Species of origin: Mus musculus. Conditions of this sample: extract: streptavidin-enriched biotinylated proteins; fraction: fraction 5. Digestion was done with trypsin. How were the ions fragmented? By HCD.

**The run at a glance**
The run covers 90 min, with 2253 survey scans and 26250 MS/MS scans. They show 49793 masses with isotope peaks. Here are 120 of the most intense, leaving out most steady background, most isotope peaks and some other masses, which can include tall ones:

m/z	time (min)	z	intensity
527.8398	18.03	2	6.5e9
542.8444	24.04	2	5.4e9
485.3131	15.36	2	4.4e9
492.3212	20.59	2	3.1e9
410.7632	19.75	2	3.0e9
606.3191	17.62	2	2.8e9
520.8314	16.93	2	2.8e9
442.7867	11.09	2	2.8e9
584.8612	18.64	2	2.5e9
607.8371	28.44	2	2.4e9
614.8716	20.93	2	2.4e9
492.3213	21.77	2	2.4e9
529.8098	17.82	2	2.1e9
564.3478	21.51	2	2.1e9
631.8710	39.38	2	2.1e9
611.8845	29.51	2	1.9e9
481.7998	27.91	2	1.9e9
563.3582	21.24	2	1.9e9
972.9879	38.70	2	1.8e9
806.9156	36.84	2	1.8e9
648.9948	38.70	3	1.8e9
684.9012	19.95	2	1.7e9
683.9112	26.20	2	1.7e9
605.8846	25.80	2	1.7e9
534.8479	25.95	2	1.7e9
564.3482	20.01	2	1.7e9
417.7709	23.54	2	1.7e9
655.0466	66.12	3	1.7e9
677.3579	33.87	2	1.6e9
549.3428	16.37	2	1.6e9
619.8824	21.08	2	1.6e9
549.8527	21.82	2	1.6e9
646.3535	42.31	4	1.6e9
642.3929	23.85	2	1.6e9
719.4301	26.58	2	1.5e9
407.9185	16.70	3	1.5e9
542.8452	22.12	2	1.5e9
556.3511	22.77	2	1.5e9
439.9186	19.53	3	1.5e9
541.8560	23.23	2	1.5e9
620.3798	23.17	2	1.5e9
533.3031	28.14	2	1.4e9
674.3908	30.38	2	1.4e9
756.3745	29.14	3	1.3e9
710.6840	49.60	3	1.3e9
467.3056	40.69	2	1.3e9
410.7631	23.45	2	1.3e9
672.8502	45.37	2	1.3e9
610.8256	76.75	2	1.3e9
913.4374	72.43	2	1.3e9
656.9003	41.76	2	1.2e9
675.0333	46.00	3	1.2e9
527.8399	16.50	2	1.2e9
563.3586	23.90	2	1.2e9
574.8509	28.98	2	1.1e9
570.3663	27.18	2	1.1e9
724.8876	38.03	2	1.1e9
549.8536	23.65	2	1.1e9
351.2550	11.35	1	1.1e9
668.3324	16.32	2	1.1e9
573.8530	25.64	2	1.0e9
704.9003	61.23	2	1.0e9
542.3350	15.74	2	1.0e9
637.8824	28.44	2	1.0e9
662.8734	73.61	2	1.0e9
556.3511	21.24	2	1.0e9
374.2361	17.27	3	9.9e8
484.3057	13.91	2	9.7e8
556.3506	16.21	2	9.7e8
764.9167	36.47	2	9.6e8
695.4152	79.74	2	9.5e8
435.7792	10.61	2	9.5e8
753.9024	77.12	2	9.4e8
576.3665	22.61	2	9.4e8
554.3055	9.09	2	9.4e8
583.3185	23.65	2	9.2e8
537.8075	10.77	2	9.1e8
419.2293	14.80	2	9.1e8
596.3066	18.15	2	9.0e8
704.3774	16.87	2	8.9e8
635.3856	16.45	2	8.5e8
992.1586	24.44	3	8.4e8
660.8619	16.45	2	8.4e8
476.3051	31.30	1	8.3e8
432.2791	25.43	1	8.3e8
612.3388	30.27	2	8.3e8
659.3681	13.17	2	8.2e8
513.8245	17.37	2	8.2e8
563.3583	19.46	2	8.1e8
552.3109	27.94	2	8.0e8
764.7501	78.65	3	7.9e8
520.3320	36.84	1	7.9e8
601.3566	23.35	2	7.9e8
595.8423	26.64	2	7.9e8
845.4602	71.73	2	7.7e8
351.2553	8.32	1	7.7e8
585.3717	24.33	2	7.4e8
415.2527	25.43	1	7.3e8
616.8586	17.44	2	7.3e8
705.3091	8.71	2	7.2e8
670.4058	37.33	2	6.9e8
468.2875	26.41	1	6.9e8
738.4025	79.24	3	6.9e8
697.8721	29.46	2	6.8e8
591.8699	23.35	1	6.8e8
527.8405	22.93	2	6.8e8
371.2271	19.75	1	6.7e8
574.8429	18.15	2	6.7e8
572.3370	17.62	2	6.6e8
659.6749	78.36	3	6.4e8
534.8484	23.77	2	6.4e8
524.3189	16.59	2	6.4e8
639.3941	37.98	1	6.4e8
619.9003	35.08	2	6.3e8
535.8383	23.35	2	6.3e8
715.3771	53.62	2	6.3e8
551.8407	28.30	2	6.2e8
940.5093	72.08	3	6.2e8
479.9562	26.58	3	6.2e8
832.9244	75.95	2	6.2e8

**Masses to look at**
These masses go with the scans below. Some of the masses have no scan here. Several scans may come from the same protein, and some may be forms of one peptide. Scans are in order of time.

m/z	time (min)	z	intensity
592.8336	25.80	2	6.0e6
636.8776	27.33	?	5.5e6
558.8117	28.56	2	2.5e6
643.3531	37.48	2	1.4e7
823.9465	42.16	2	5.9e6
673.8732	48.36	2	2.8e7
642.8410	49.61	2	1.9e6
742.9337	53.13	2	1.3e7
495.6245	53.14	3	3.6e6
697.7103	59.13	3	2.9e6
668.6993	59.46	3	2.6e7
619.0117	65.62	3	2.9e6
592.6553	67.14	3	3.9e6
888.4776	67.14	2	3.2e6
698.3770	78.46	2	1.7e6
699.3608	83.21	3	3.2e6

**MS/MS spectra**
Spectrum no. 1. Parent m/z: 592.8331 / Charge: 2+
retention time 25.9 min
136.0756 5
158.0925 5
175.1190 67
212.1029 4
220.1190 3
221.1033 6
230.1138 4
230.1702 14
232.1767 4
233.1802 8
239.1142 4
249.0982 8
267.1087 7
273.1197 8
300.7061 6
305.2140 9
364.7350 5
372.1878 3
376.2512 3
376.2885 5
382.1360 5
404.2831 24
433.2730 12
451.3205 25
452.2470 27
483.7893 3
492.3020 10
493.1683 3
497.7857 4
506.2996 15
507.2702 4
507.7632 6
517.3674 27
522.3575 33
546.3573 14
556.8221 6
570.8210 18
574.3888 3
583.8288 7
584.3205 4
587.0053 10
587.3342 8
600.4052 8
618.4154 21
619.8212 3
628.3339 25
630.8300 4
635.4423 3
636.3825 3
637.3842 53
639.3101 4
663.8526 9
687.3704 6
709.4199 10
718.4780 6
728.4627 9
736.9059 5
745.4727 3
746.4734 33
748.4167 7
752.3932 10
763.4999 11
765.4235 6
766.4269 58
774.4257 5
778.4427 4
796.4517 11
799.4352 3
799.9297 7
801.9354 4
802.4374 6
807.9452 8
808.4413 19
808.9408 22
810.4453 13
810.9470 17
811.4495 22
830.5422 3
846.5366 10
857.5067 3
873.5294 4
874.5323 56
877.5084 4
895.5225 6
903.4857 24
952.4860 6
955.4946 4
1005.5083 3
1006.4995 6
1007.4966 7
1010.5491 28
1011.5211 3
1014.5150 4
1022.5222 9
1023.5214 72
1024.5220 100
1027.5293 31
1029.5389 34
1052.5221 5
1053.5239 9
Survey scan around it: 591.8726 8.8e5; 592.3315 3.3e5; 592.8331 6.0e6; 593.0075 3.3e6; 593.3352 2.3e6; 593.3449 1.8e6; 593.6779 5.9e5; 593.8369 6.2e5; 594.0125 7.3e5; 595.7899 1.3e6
Top candidate: [+304.2071]-QLYSVDR, probability 99%
Protein: Clathrin heavy chain 1 (Cltc, Q68FD5)
Peak annotations: y(1) (175.1190), y(5) (639.3101), y(6) (752.3932), b(1) (433.2730), b(2) (546.3573), b(3) (709.4199), b(4) (796.4517), b(5) (895.5225), b(6) (1010.5491), y(1)-NH3 (158.0925), y(2)-NH3 (273.1197), y(3)-NH3 (372.1878), y(4)-NH3^2+ (230.1138), b(4)-H2O (778.4427), b(5)-H2O (877.5084), precursor-H2O^2+ (583.8288), precursor-NH3^2+ (584.3205), immonium Y (136.0756), cleaved tag (305.2140)

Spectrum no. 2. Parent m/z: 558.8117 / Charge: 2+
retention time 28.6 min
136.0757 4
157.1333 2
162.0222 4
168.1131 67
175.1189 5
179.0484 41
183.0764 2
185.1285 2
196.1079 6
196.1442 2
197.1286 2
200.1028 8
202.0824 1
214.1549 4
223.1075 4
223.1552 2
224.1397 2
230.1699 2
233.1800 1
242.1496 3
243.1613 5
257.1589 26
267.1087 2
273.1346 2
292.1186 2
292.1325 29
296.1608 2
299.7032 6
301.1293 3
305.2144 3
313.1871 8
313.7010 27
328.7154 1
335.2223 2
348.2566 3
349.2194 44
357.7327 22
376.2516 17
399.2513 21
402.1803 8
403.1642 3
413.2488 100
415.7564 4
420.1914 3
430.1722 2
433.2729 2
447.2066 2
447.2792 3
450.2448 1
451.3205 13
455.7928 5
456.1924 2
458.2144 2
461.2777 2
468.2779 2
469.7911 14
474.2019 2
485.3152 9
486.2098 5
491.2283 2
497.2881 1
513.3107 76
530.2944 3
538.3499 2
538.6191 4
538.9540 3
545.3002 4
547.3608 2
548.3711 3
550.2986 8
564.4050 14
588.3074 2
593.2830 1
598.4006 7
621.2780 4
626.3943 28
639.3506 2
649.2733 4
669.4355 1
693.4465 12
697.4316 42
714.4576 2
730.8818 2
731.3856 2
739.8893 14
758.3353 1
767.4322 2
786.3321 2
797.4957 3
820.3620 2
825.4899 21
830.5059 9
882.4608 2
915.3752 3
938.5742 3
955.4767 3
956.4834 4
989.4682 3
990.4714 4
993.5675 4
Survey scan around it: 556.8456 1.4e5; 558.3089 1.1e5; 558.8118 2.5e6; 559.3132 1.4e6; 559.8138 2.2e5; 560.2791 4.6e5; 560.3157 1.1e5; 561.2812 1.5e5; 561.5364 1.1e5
Top candidate: [+304.2071]-AHIAQLC[+57.0215], probability 98%
Protein: Clathrin heavy chain 1 (Cltc, Q68FD5)
Peak annotations: y(1) (179.0484), y(2) (292.1325), y(3) (420.1914), y(4) (491.2283), b(1) (376.2516), b(2) (513.3107), b(3) (626.3943), b(4) (697.4316), b(4)^2+ (349.2194), b(5) (825.4899), b(5)^2+ (413.2488), b(6) (938.5742), b(6)^2+ (469.7911), y(3)-H2O (402.1803), y(3)-NH3 (403.1642), y(4)-NH3 (474.2019), b(6)-NH3^2+ (461.2777), a(1) (348.2566), a(2) (485.3152), a(3) (598.4006), a(4) (669.4355), a(5) (797.4957), precursor-NH3^2+ (550.2986), internal-IA-CO (157.1333), internal-IA (185.1285), internal-AQ (200.1028), internal-QL-CO (214.1549), internal-QL (242.1496), internal-IAQ (313.1871), internal-HIAQ (450.2448), cleaved tag (305.2144)

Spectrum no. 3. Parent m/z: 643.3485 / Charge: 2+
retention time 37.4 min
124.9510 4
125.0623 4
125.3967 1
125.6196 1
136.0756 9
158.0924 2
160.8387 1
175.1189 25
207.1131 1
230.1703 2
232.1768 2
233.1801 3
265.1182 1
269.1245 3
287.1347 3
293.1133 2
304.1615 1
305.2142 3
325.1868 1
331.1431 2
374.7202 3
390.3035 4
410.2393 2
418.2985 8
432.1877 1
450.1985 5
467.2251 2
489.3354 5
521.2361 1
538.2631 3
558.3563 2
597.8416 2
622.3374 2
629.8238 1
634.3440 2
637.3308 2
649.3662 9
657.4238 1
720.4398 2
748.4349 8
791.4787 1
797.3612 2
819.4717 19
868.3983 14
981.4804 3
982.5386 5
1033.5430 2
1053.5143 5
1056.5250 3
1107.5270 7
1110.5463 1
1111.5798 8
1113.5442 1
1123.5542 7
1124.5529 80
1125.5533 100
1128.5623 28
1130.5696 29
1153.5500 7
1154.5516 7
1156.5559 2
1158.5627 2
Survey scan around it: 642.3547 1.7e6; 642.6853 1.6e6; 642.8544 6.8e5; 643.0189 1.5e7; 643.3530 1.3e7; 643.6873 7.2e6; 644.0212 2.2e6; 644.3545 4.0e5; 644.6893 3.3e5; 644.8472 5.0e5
Top candidate: [+304.2071]-LAC[+57.0215]VAYER, probability 99%
Protein: Clathrin heavy chain 1 (Cltc, Q68FD5)
Peak annotations: y(1) (175.1189), y(2) (304.1615), y(3) (467.2251), y(4) (538.2631), y(5) (637.3308), y(6) (797.3612), y(7) (868.3983), b(1) (418.2985), b(2) (489.3354), b(3) (649.3662), b(4) (748.4349), b(5) (819.4717), b(6) (982.5386), b(7) (1111.5798), y(1)-NH3 (158.0924), y(2)-NH3 (287.1347), y(3)-NH3 (450.1985), y(4)-NH3 (521.2361), a(1) (390.3035), a(4) (720.4398), a(5) (791.4787), precursor-H2O^2+ (634.3440), internal-AC[+57.0215]V (331.1431), immonium Y (136.0756), cleaved tag (305.2142)

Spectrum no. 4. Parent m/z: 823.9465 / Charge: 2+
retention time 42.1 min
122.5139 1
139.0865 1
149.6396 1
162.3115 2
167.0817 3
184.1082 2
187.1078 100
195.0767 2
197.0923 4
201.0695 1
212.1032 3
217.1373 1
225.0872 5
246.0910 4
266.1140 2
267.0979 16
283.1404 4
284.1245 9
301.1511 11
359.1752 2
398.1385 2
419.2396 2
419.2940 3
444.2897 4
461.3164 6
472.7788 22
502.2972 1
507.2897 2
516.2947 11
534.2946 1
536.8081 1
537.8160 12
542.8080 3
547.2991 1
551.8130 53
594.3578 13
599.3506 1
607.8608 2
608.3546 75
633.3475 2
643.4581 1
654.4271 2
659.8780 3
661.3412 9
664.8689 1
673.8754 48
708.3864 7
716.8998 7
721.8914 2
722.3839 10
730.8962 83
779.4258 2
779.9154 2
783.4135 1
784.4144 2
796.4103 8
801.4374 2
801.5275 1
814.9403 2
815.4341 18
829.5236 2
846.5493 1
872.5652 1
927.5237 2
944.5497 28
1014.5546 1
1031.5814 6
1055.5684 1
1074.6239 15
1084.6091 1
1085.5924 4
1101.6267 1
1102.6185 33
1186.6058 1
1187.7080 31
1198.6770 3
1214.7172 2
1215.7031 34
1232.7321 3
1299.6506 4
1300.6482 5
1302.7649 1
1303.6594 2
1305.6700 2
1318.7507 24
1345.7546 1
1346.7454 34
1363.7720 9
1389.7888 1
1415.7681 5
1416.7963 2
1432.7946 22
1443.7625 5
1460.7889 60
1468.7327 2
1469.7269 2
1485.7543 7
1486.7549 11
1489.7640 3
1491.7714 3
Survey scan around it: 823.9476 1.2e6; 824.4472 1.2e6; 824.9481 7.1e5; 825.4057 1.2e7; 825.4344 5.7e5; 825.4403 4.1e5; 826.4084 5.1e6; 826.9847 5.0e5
Top candidate: [+304.2071]-RPISADSAIMNPA, probability 99%
Protein: Clathrin heavy chain 1 (Cltc, Q68FD5)
Peak annotations: y(2) (187.1078), y(3) (301.1511), b(1) (461.3164), b(5) (829.5236), b(6) (944.5497), b(6)^2+ (472.7788), b(7) (1031.5814), b(7)^2+ (516.2947), b(8) (1102.6185), b(8)^2+ (551.8130), b(9) (1215.7031), b(9)^2+ (608.3546), b(10) (1346.7454), b(10)^2+ (673.8754), b(11) (1460.7889), b(11)^2+ (730.8962), b(12)^2+ (779.4258), y(3)-H2O (283.1404), y(3)-NH3 (284.1245), b(3)-NH3 (654.4271), b(6)-NH3 (927.5237), b(7)-NH3 (1014.5546), b(7)-H2O^2+ (507.2897), b(8)-H2O (1084.6091), b(8)-NH3 (1085.5924), b(8)-H2O^2+ (542.8080), b(9)-NH3 (1198.6770), b(9)-H2O^2+ (599.3506), b(10)-H2O^2+ (664.8689), b(11)-NH3 (1443.7625), b(11)-H2O^2+ (721.8914), b(11)-NH3^2+ (722.3839), a(3) (643.4581), a(5) (801.5275), a(8) (1074.6239), a(9) (1187.7080), a(10) (1318.7507), a(11) (1432.7946), precursor-H2O^2+ (814.9403), precursor-NH3^2+ (815.4341), internal-NP-CO (184.1082), internal-NP (212.1032), internal-MN (246.0910), internal-IMN (359.1752)

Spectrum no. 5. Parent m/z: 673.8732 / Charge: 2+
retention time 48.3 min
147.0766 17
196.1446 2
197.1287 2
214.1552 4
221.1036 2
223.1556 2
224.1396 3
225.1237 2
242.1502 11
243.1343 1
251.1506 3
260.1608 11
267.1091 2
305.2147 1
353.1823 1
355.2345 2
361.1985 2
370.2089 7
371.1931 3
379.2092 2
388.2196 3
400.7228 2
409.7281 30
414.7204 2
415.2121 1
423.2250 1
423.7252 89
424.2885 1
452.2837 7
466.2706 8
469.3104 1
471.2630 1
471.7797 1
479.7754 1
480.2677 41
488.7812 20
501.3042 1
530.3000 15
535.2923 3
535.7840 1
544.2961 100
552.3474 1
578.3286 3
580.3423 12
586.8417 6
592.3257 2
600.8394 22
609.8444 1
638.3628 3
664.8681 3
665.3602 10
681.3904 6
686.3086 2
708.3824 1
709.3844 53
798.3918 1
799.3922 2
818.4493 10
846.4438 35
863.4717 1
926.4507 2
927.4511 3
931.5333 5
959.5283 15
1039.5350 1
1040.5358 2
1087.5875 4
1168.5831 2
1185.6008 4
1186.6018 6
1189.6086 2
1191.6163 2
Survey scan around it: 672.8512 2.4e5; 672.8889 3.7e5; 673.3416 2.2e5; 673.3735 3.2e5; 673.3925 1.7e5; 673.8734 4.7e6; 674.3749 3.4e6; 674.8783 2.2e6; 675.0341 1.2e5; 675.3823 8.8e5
Top candidate: [+304.2071]-FQEHLQLQ, probability 99%
Protein: Clathrin heavy chain 1 (Cltc, Q68FD5)
Peak annotations: y(1) (147.0766), y(2) (260.1608), y(3) (388.2196), y(4) (501.3042), y(5) (638.3628), b(1) (452.2837), b(2) (580.3423), b(3) (709.3844), b(4) (846.4438), b(4)^2+ (423.7252), b(5) (959.5283), b(5)^2+ (480.2677), b(6) (1087.5875), b(6)^2+ (544.2961), b(7)^2+ (600.8394), y(2)-H2O (242.1502), y(2)-NH3 (243.1343), y(3)-H2O (370.2089), y(3)-NH3 (371.1931), b(4)-H2O^2+ (414.7204), b(4)-NH3^2+ (415.2121), b(5)-H2O^2+ (471.2630), b(6)-H2O^2+ (535.2923), b(6)-NH3^2+ (535.7840), b(7)-NH3^2+ (592.3257), a(1) (424.2885), a(2) (552.3474), a(3) (681.3904), a(4) (818.4493), a(5) (931.5333), precursor-H2O^2+ (664.8681), precursor-NH3^2+ (665.3602), internal-HL-CO (223.1556), internal-HL (251.1506), internal-EH (267.1091), internal-LQL (355.2345), internal-HLQ (379.2092), cleaved tag (305.2147)

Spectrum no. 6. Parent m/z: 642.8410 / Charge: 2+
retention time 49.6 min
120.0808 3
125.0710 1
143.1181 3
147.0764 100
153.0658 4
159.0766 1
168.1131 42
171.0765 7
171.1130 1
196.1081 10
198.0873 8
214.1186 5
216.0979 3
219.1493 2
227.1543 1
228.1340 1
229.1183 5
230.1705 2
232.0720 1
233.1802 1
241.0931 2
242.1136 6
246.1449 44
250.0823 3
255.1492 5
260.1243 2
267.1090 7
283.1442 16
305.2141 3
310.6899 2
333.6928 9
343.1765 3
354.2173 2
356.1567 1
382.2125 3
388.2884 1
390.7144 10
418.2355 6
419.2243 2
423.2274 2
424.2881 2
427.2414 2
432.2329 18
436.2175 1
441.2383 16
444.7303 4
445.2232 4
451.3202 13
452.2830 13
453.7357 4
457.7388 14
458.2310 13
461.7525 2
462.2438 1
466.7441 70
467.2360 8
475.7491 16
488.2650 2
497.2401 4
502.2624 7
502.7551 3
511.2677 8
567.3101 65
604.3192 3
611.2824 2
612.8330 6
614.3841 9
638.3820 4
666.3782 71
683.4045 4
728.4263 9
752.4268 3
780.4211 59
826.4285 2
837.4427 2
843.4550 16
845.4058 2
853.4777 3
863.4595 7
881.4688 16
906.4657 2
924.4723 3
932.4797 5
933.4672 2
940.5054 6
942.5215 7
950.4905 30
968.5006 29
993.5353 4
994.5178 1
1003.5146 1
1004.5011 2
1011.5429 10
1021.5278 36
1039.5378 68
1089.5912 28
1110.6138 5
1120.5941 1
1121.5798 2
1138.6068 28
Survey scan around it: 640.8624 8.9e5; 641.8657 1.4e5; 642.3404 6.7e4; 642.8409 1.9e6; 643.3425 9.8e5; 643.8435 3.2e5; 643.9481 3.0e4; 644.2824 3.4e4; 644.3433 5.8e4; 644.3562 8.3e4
Top candidate: [+304.2071]-FDVNTSAVQ, probability 99%
Protein: Clathrin heavy chain 1 (Cltc, Q68FD5)
Peak annotations: y(1) (147.0764), y(2) (246.1449), b(1) (452.2830), b(2) (567.3101), b(3) (666.3782), b(4) (780.4211), b(5) (881.4688), b(6) (968.5006), b(7) (1039.5378), b(8) (1138.6068), y(2)-H2O (228.1340), y(2)-NH3 (229.1183), b(5)-H2O (863.4595), b(6)-H2O (950.4905), b(7)-H2O (1021.5278), b(8)-H2O (1120.5941), b(8)-NH3 (1121.5798), a(1) (424.2881), a(3) (638.3820), a(4) (752.4268), a(5) (853.4777), a(6) (940.5054), a(7) (1011.5429), a(8) (1110.6138), internal-AV-CO (143.1181), internal-SA (159.0766), internal-AV (171.1130), internal-NT-H2O (198.0873), internal-VN (214.1186), internal-NT (216.0979), internal-TSA-H2O (242.1136), internal-TSA (260.1243), immonium F (120.0808), cleaved tag (305.2141)

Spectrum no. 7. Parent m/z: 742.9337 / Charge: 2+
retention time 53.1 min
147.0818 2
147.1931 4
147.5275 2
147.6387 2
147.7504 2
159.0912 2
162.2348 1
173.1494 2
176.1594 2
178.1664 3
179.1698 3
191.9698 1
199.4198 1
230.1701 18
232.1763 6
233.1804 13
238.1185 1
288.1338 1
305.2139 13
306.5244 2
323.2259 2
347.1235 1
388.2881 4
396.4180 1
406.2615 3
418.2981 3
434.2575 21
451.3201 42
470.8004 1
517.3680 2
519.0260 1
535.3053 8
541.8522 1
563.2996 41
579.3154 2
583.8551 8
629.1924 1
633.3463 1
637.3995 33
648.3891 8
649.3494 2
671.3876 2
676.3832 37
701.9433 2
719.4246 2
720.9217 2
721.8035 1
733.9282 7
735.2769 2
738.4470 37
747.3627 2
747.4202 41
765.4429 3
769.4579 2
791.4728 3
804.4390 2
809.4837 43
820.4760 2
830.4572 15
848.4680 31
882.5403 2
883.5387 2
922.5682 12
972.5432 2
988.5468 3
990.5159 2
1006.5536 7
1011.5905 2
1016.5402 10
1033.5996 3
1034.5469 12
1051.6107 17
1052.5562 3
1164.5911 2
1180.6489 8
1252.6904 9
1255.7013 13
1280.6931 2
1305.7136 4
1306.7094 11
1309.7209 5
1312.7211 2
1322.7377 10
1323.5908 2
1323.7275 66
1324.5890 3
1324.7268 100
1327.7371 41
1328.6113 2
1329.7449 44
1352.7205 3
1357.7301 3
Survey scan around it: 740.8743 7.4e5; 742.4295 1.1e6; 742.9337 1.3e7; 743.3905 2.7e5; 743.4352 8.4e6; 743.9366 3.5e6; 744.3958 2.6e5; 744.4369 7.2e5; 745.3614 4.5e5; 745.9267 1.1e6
Top candidate: [+304.2071]-EEIATWK[+304.2071], probability 99%
Protein: Tyrosine 3-monooxygenase (Th, P24529)
Peak annotations: y(1) (451.3201), y(2) (637.3995), y(3) (738.4470), y(4) (809.4837), y(5) (922.5682), y(6) (1051.6107), b(1) (434.2575), b(2) (563.2996), b(3) (676.3832), b(4) (747.4202), b(5) (848.4680), b(6) (1034.5469), y(4)-H2O (791.4728), y(6)-H2O (1033.5996), b(5)-H2O (830.4572), b(6)-H2O (1016.5402), a(1) (406.2615), a(2) (535.3053), a(3) (648.3891), a(4) (719.4246), a(5) (820.4760), a(6) (1006.5536), precursor-H2O^2+ (733.9282), internal-TW (288.1338), immonium W (159.0912), cleaved tag (305.2139)

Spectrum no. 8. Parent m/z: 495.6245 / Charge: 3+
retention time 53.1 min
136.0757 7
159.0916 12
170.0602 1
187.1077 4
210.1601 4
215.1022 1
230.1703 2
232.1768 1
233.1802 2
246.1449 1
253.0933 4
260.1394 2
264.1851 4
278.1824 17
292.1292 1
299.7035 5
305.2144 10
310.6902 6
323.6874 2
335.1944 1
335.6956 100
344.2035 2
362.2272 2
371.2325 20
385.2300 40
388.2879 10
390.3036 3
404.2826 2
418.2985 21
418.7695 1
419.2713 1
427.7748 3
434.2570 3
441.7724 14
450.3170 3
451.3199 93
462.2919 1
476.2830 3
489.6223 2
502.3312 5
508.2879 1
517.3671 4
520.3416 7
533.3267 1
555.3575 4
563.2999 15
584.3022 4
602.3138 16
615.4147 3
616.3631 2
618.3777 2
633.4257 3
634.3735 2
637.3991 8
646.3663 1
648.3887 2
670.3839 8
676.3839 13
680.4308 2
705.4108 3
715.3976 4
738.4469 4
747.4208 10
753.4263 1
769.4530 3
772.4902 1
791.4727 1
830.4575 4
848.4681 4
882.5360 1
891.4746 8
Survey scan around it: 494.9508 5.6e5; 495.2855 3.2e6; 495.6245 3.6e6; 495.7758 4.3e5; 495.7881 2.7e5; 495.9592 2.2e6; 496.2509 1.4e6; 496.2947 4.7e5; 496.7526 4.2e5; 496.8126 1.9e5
The same neutral mass as scan 7, at another charge and at about the same time. Recurring here: scan 7's b(1), b(2), b(3), b(4), b(5), y(1), y(2) and y(3).
Top candidate: [+304.2071]-EEIATWK[+304.2071], probability 99%
Protein: Tyrosine 3-monooxygenase (Th, P24529)
Peak annotations: y(1) (451.3199), y(2) (637.3991), y(3) (738.4469), b(1) (434.2570), b(2) (563.2999), b(3) (676.3839), b(4) (747.4208), b(5) (848.4681), y(2)-NH3^2+ (310.6902), y(4)-H2O (791.4727), b(5)-H2O (830.4575), a(3) (648.3887), precursor-H2O^3+ (489.6223), immonium W (159.0916), cleaved tag (305.2144)

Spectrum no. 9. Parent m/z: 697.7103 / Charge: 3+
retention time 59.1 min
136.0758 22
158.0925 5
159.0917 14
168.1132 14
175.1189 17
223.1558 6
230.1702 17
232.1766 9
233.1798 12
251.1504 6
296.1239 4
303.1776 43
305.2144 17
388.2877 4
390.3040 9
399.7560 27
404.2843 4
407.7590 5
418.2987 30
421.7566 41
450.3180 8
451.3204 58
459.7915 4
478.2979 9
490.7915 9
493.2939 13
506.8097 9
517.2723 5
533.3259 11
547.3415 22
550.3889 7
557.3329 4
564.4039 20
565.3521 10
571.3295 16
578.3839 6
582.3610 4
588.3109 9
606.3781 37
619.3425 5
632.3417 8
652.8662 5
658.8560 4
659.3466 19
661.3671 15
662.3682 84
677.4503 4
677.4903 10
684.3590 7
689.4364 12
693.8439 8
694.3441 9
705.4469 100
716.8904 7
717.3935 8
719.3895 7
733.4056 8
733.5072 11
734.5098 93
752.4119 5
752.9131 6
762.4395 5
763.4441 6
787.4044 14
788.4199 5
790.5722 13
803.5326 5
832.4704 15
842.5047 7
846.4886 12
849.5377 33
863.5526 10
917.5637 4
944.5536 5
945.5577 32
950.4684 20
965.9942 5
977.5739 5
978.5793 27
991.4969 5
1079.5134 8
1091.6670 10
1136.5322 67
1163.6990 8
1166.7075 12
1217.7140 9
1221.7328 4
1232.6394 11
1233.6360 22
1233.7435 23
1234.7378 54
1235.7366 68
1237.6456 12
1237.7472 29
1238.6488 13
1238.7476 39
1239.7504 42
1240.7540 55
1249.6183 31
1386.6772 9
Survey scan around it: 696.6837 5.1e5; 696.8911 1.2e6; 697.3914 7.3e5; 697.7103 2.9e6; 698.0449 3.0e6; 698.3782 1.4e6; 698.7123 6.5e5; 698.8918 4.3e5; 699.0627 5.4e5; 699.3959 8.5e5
Top candidate: [+304.2071]-STLVHLGEYQAAVDGAR, probability 99%
Protein: Clathrin heavy chain 1 (Cltc, Q68FD5)
Peak annotations: y(1) (175.1189), y(3) (303.1776), y(5) (517.2723), y(6) (588.3109), y(7) (659.3466), y(8) (787.4044), y(9) (950.4684), y(10) (1079.5134), y(11) (1136.5322), y(12) (1249.6183), y(13) (1386.6772), y(13)^2+ (693.8439), b(2) (493.2939), b(3) (606.3781), b(4) (705.4469), b(5) (842.5047), b(5)^2+ (421.7566), b(6)^2+ (478.2979), b(7)^2+ (506.8097), b(8)^2+ (571.3295), b(9)^2+ (652.8662), b(10)^2+ (716.8904), b(11)^2+ (752.4119), y(1)-NH3 (158.0925), a(3) (578.3839), a(4) (677.4503), immonium Y (136.0758), cleaved tag (305.2144), y(13)^2+ isotope (694.3441), b(10)^2+ isotope (717.3935), b(11)^2+ isotope (752.9131)

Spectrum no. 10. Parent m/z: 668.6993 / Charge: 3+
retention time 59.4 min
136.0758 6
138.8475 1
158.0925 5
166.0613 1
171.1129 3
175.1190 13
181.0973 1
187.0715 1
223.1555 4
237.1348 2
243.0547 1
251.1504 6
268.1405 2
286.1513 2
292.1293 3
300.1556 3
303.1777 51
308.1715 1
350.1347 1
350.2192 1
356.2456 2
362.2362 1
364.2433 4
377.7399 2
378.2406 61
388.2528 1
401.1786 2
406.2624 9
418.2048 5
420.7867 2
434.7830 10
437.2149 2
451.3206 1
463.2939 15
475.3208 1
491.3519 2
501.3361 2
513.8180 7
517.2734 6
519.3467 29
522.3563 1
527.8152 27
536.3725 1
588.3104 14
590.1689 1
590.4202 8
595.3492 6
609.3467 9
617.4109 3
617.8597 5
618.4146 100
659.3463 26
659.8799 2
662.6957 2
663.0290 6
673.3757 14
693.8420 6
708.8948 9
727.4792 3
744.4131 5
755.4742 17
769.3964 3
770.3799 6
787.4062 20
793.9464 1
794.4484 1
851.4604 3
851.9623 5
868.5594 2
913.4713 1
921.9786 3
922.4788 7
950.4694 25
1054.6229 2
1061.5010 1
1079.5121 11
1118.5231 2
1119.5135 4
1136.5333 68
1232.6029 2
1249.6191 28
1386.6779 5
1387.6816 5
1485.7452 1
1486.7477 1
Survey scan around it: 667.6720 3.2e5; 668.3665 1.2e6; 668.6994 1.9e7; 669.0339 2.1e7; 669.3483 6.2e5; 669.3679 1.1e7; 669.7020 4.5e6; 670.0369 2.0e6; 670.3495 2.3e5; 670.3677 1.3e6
Compared with scan 9, the neutral mass is about 87.03 Da lighter. The peaks in common include that scan's y(7), y(8), y(9), y(10), y(11), y(12), y(13) and y(13)^2+. Moved by the same mass, divided by the ion's charge: scan 9's b(2) to 406.2624 (b(1) here), b(3) to 519.3467 (b(2) here), b(4) to 618.4146 (b(3) here), b(5) to 755.4742 (b(4) here), b(5)^2+ to 378.2406 (b(4)^2+ here).
Top candidate: [+304.2071]-TLVHLGEYQAAVDGAR, probability 99%
Protein: Clathrin heavy chain 1 (Cltc, Q68FD5)
Peak annotations: y(1) (175.1190), y(3) (303.1777), y(4) (418.2048), y(5) (517.2734), y(6) (588.3104), y(7) (659.3463), y(8) (787.4062), y(9) (950.4694), y(10) (1079.5121), y(11) (1136.5333), y(12) (1249.6191), y(13) (1386.6779), y(13)^2+ (693.8420), y(14) (1485.7452), b(1) (406.2624), b(2) (519.3467), b(3) (618.4146), b(4) (755.4742), b(4)^2+ (378.2406), b(5) (868.5594), b(5)^2+ (434.7830), b(6)^2+ (463.2939), b(7) (1054.6229), b(7)^2+ (527.8152), b(8)^2+ (609.3467), b(9)^2+ (673.3757), b(10)^2+ (708.8948), b(11)^2+ (744.4131), b(12)^2+ (793.9464), b(13)^2+ (851.4604), y(1)-NH3 (158.0925), y(3)-NH3 (286.1513), y(4)-NH3 (401.1786), y(8)-H2O (769.3964), y(8)-NH3 (770.3799), y(10)-H2O (1061.5010), y(11)-H2O (1118.5231), y(11)-NH3 (1119.5135), b(2)-H2O (501.3361), a(2) (491.3519), a(3) (590.4202), a(4) (727.4792), precursor-H2O^3+ (662.6957), precursor-NH3^3+ (663.0290), internal-LG (171.1129), internal-GE (187.0715), internal-HL-CO (223.1555), internal-VH (237.1348), internal-HL (251.1504), internal-YQ (292.1293), internal-LGE (300.1556), internal-HLG (308.1715), internal-GEY (350.1347), internal-LVH (350.2192), internal-HLGE (437.2149), immonium Y (136.0758), b(12)^2+ isotope (794.4484), b(13)^2+ isotope (851.9623), y(13) isotope (1387.6816), y(14) isotope (1486.7477)

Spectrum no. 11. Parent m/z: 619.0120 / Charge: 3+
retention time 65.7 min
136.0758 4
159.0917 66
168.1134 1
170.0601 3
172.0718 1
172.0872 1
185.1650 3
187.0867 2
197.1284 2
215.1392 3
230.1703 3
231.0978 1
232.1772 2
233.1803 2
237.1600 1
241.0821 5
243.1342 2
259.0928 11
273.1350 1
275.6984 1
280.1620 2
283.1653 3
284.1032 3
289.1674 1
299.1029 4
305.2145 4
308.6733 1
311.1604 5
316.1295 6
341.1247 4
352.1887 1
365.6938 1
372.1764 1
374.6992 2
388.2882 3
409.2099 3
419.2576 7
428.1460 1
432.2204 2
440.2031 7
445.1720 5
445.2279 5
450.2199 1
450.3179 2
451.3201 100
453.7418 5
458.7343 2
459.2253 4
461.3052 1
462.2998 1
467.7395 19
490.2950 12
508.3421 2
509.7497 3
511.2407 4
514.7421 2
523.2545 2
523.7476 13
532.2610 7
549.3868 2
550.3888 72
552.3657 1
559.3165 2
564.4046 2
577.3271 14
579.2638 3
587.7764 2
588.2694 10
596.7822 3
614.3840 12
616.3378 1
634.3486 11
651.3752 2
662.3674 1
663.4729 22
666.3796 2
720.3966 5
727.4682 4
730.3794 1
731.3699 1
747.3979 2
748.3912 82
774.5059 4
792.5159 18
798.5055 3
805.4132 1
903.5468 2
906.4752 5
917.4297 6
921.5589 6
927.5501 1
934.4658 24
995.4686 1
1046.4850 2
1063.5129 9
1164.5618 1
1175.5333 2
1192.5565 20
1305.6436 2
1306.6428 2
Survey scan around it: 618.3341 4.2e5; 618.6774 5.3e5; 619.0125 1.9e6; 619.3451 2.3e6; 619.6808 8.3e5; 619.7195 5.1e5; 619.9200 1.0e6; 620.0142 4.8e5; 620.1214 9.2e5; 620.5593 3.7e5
Top candidate: [+304.2071]-NASGNWEELVK[+304.2071], probability 99%
Protein: Clathrin heavy chain 1 (Cltc, Q68FD5)
Peak annotations: y(1) (451.3201), y(2) (550.3888), y(2)^2+ (275.6984), y(3) (663.4729), y(4) (792.5159), y(5) (921.5589), b(1) (419.2576), b(2) (490.2950), b(3) (577.3271), b(4) (634.3486), b(5) (748.3912), b(6) (934.4658), b(7) (1063.5129), b(8) (1192.5565), b(9) (1305.6436), y(4)-H2O (774.5059), y(5)-H2O (903.5468), b(3)-H2O (559.3165), b(4)-H2O (616.3378), b(5)-H2O (730.3794), b(5)-NH3 (731.3699), b(7)-NH3 (1046.4850), b(8)-NH3 (1175.5333), a(2) (462.2998), a(5) (720.3966), a(6) (906.4752), a(8) (1164.5618), internal-GN (172.0718), internal-EL-CO (215.1392), internal-EE-CO (231.0978), internal-EE-H2O (241.0821), internal-EL (243.1342), internal-EE (259.0928), internal-WE (316.1295), internal-EEL (372.1764), internal-WEE (445.1720), immonium W (159.0917), cleaved tag (305.2145), b(9) isotope (1306.6428)

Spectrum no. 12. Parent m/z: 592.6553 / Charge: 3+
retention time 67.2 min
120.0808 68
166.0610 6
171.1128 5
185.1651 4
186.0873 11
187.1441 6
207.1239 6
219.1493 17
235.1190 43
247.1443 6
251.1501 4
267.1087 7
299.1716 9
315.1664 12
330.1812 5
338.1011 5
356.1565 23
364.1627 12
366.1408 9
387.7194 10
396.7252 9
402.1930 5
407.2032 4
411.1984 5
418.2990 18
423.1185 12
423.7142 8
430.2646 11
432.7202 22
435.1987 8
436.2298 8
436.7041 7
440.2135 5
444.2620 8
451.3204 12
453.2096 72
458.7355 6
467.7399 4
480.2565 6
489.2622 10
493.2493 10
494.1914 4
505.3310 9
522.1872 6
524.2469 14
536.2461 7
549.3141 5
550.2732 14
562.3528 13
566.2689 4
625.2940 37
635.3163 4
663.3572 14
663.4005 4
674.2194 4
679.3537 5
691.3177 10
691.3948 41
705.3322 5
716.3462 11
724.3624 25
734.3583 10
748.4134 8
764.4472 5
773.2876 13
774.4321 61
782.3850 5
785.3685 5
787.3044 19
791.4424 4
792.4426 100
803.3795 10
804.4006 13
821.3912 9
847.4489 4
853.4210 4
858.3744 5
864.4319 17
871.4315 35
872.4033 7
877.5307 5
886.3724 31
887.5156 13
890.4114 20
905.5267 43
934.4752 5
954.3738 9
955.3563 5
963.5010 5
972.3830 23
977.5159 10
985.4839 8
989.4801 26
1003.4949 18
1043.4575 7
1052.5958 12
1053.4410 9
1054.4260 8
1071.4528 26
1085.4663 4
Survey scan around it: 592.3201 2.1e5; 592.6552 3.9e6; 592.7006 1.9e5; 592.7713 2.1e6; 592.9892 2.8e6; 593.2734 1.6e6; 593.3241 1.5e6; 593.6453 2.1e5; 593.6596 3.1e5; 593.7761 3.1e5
Top candidate: [+304.2071]-ISGETIFVTAPHEA, probability 99%
Protein: Clathrin heavy chain 1 (Cltc, Q68FD5)
Peak annotations: y(3) (356.1565), y(4) (453.2096), y(5) (524.2469), y(6) (625.2940), y(7) (724.3624), y(8) (871.4315), b(1) (418.2990), b(2) (505.3310), b(3) (562.3528), b(4) (691.3948), b(5) (792.4426), b(6) (905.5267), b(7) (1052.5958), y(4)-H2O (435.1987), y(8)-H2O (853.4210), b(5)-H2O (774.4321), b(6)-H2O (887.5156), a(4) (663.4005), a(5) (764.4472), a(6) (877.5307), internal-PH-CO (207.1239), internal-FV-CO (219.1493), internal-PH (235.1190), internal-FV (247.1443), internal-HE (267.1087), internal-PHE (364.1627), internal-TAPH (407.2032), immonium F (120.0808)

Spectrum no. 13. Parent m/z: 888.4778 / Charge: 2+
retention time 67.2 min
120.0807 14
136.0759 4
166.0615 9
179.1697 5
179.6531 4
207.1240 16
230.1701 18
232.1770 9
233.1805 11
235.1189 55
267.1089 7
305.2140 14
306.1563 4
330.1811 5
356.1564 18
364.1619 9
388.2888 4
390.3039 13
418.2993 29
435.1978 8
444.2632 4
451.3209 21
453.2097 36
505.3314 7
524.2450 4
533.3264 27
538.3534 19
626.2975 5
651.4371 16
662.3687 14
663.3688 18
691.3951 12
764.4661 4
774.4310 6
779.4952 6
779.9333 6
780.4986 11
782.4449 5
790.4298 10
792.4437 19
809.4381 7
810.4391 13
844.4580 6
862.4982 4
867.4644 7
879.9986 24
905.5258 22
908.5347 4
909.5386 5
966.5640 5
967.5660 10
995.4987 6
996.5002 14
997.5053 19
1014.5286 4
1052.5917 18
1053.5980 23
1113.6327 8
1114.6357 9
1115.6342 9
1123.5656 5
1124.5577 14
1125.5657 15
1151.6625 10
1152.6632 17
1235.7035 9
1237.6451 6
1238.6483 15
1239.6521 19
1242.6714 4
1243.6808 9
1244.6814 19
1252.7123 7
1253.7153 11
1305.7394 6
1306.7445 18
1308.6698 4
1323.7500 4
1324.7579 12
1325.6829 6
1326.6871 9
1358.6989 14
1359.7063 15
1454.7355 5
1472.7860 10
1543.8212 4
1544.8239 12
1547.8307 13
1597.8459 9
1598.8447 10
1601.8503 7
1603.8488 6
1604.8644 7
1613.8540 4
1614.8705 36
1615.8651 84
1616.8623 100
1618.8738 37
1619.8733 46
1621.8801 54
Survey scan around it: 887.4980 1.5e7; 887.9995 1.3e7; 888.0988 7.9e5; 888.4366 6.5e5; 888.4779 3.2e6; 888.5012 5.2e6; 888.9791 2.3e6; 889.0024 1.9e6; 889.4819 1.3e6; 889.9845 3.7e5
The same neutral mass as scan 12, in a different charge state and at about the same time. Shared peaks include that scan's b(2), b(4), b(5), b(6), b(7), y(3), y(4) and y(5).
Top candidate: [+304.2071]-ISGETIFVTAPHEA, probability 99%
Protein: Clathrin heavy chain 1 (Cltc, Q68FD5)
Peak annotations: y(3) (356.1564), y(4) (453.2097), y(5) (524.2450), b(1) (418.2993), b(2) (505.3314), b(4) (691.3951), b(5) (792.4437), b(6) (905.5258), b(7) (1052.5917), b(8) (1151.6625), b(9) (1252.7123), b(10) (1323.7500), y(4)-H2O (435.1978), b(5)-H2O (774.4310), b(10)-H2O (1305.7394), a(1) (390.3039), immonium F (120.0807), cleaved tag (305.2140), b(7) isotope (1053.5980)

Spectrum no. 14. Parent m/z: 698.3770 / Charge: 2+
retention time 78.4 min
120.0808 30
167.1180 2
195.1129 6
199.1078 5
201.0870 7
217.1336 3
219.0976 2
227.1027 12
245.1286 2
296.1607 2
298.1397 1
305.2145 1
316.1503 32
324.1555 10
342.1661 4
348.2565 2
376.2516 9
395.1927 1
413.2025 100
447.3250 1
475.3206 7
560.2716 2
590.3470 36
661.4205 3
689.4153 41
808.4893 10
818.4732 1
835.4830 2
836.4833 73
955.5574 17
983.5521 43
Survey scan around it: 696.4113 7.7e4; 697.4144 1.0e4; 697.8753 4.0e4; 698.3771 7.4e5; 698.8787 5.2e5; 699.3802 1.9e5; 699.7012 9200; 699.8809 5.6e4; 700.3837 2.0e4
Top candidate: [+304.2071]-AVDVFFPPEA, probability 99%
Protein: Clathrin heavy chain 1 (Cltc, Q68FD5)
Peak annotations: y(2) (219.0976), y(3) (316.1503), y(4) (413.2025), y(5) (560.2716), b(1) (376.2516), b(2) (475.3206), b(3) (590.3470), b(4) (689.4153), b(5) (836.4833), b(6) (983.5521), y(2)-H2O (201.0870), y(3)-H2O (298.1397), y(4)-H2O (395.1927), b(5)-H2O (818.4732), a(1) (348.2565), a(2) (447.3250), a(4) (661.4205), a(5) (808.4893), a(6) (955.5574), internal-PP-CO (167.1180), internal-PP (195.1129), internal-PE-CO (199.1078), internal-FP-CO (217.1336), internal-PE (227.1027), internal-FP (245.1286), internal-PPE (324.1555), immonium F (120.0808), cleaved tag (305.2145)

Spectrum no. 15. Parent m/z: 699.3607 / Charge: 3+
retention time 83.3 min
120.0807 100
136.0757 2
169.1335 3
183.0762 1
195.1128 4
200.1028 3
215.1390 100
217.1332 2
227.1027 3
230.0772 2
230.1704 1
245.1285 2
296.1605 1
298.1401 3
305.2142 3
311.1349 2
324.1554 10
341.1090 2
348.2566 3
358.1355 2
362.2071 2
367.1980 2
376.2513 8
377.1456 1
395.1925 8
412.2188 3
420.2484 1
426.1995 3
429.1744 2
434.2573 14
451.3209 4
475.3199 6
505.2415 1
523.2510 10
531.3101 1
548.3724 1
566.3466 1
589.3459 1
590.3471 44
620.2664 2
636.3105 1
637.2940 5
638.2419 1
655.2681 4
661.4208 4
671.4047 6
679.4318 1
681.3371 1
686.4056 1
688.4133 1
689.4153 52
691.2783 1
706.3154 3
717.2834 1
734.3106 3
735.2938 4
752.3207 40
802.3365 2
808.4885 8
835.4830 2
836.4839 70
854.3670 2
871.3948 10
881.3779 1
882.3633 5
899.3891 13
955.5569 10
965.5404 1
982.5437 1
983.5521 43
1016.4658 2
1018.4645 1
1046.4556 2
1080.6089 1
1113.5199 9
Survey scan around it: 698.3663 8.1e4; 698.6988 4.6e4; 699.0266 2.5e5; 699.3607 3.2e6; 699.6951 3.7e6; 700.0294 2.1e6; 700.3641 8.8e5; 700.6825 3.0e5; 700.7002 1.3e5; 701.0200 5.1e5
Relative to scan 14, the neutral mass is about 700.32 Da heavier. Recurring here: that scan's b(1), b(2), b(3), b(4), b(5) and b(6). Moved by the same mass: scan 14's y(3) to 1016.4658 (y(9) here), y(4) to 1113.5199 (y(10) here).
Top candidate: [+304.2071]-AVDVFFPPEAQNDFPV, probability 99%
Protein: Clathrin heavy chain 1 (Cltc, Q68FD5)
Peak annotations: y(2) (215.1390), y(3) (362.2071), y(9) (1016.4658), y(10) (1113.5199), b(1) (376.2513), b(2) (475.3199), b(3) (590.3471), b(4) (689.4153), b(5) (836.4839), b(6) (983.5521), b(7) (1080.6089), b(4)-H2O (671.4047), b(6)-H2O (965.5404), a(1) (348.2566), a(4) (661.4208), a(5) (808.4885), a(6) (955.5569), internal-PP (195.1128), internal-AQ (200.1028), internal-FP-CO (217.1332), internal-PE (227.1027), internal-ND (230.0772), internal-FP (245.1285), internal-PEA (298.1401), internal-PPE (324.1554), internal-QND (358.1355), internal-NDF (377.1456), internal-PPEA (395.1925), internal-PEAQ (426.1995), internal-AQND (429.1744), internal-PPEAQ (523.2510), internal-PPEAQN (637.2940), internal-PEAQND (655.2681), immonium F (120.0807), cleaved tag (305.2142)

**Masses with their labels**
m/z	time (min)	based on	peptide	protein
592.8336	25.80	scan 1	[+304.2071]-QLYSVDR	Cltc
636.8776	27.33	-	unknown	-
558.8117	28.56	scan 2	[+304.2071]-AHIAQLC[+57.0215]	Cltc
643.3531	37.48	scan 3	[+304.2071]-LAC[+57.0215]VAYER	Cltc
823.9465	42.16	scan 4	[+304.2071]-RPISADSAIMNPA	Cltc
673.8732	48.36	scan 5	[+304.2071]-FQEHLQLQ	Cltc
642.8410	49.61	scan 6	[+304.2071]-FDVNTSAVQ	Cltc
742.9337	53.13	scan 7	[+304.2071]-EEIATWK[+304.2071]	Th
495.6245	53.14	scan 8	[+304.2071]-EEIATWK[+304.2071]	Th
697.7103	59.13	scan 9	[+304.2071]-STLVHLGEYQAAVDGAR	Cltc
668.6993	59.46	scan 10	[+304.2071]-TLVHLGEYQAAVDGAR	Cltc
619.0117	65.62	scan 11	[+304.2071]-NASGNWEELVK[+304.2071]	Cltc
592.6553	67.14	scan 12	[+304.2071]-ISGETIFVTAPHEA	Cltc
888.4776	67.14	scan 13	[+304.2071]-ISGETIFVTAPHEA	Cltc
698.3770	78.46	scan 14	[+304.2071]-AVDVFFPPEA	Cltc
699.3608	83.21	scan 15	[+304.2071]-AVDVFFPPEAQNDFPV	Cltc

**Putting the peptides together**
- Scans 1, 2, 3, 4, 5, 6, 9, 10, 11, 12, 13, 14 and 15: 12 peptides of Clathrin heavy chain 1 (Cltc, Q68FD5). These scans cover residues 9-16, 64-76, 182-188, 247-262, 298-311, 611-617, 916-923, 1075-1083, 1145-1155 and 1229-1245 of its 1675 residues.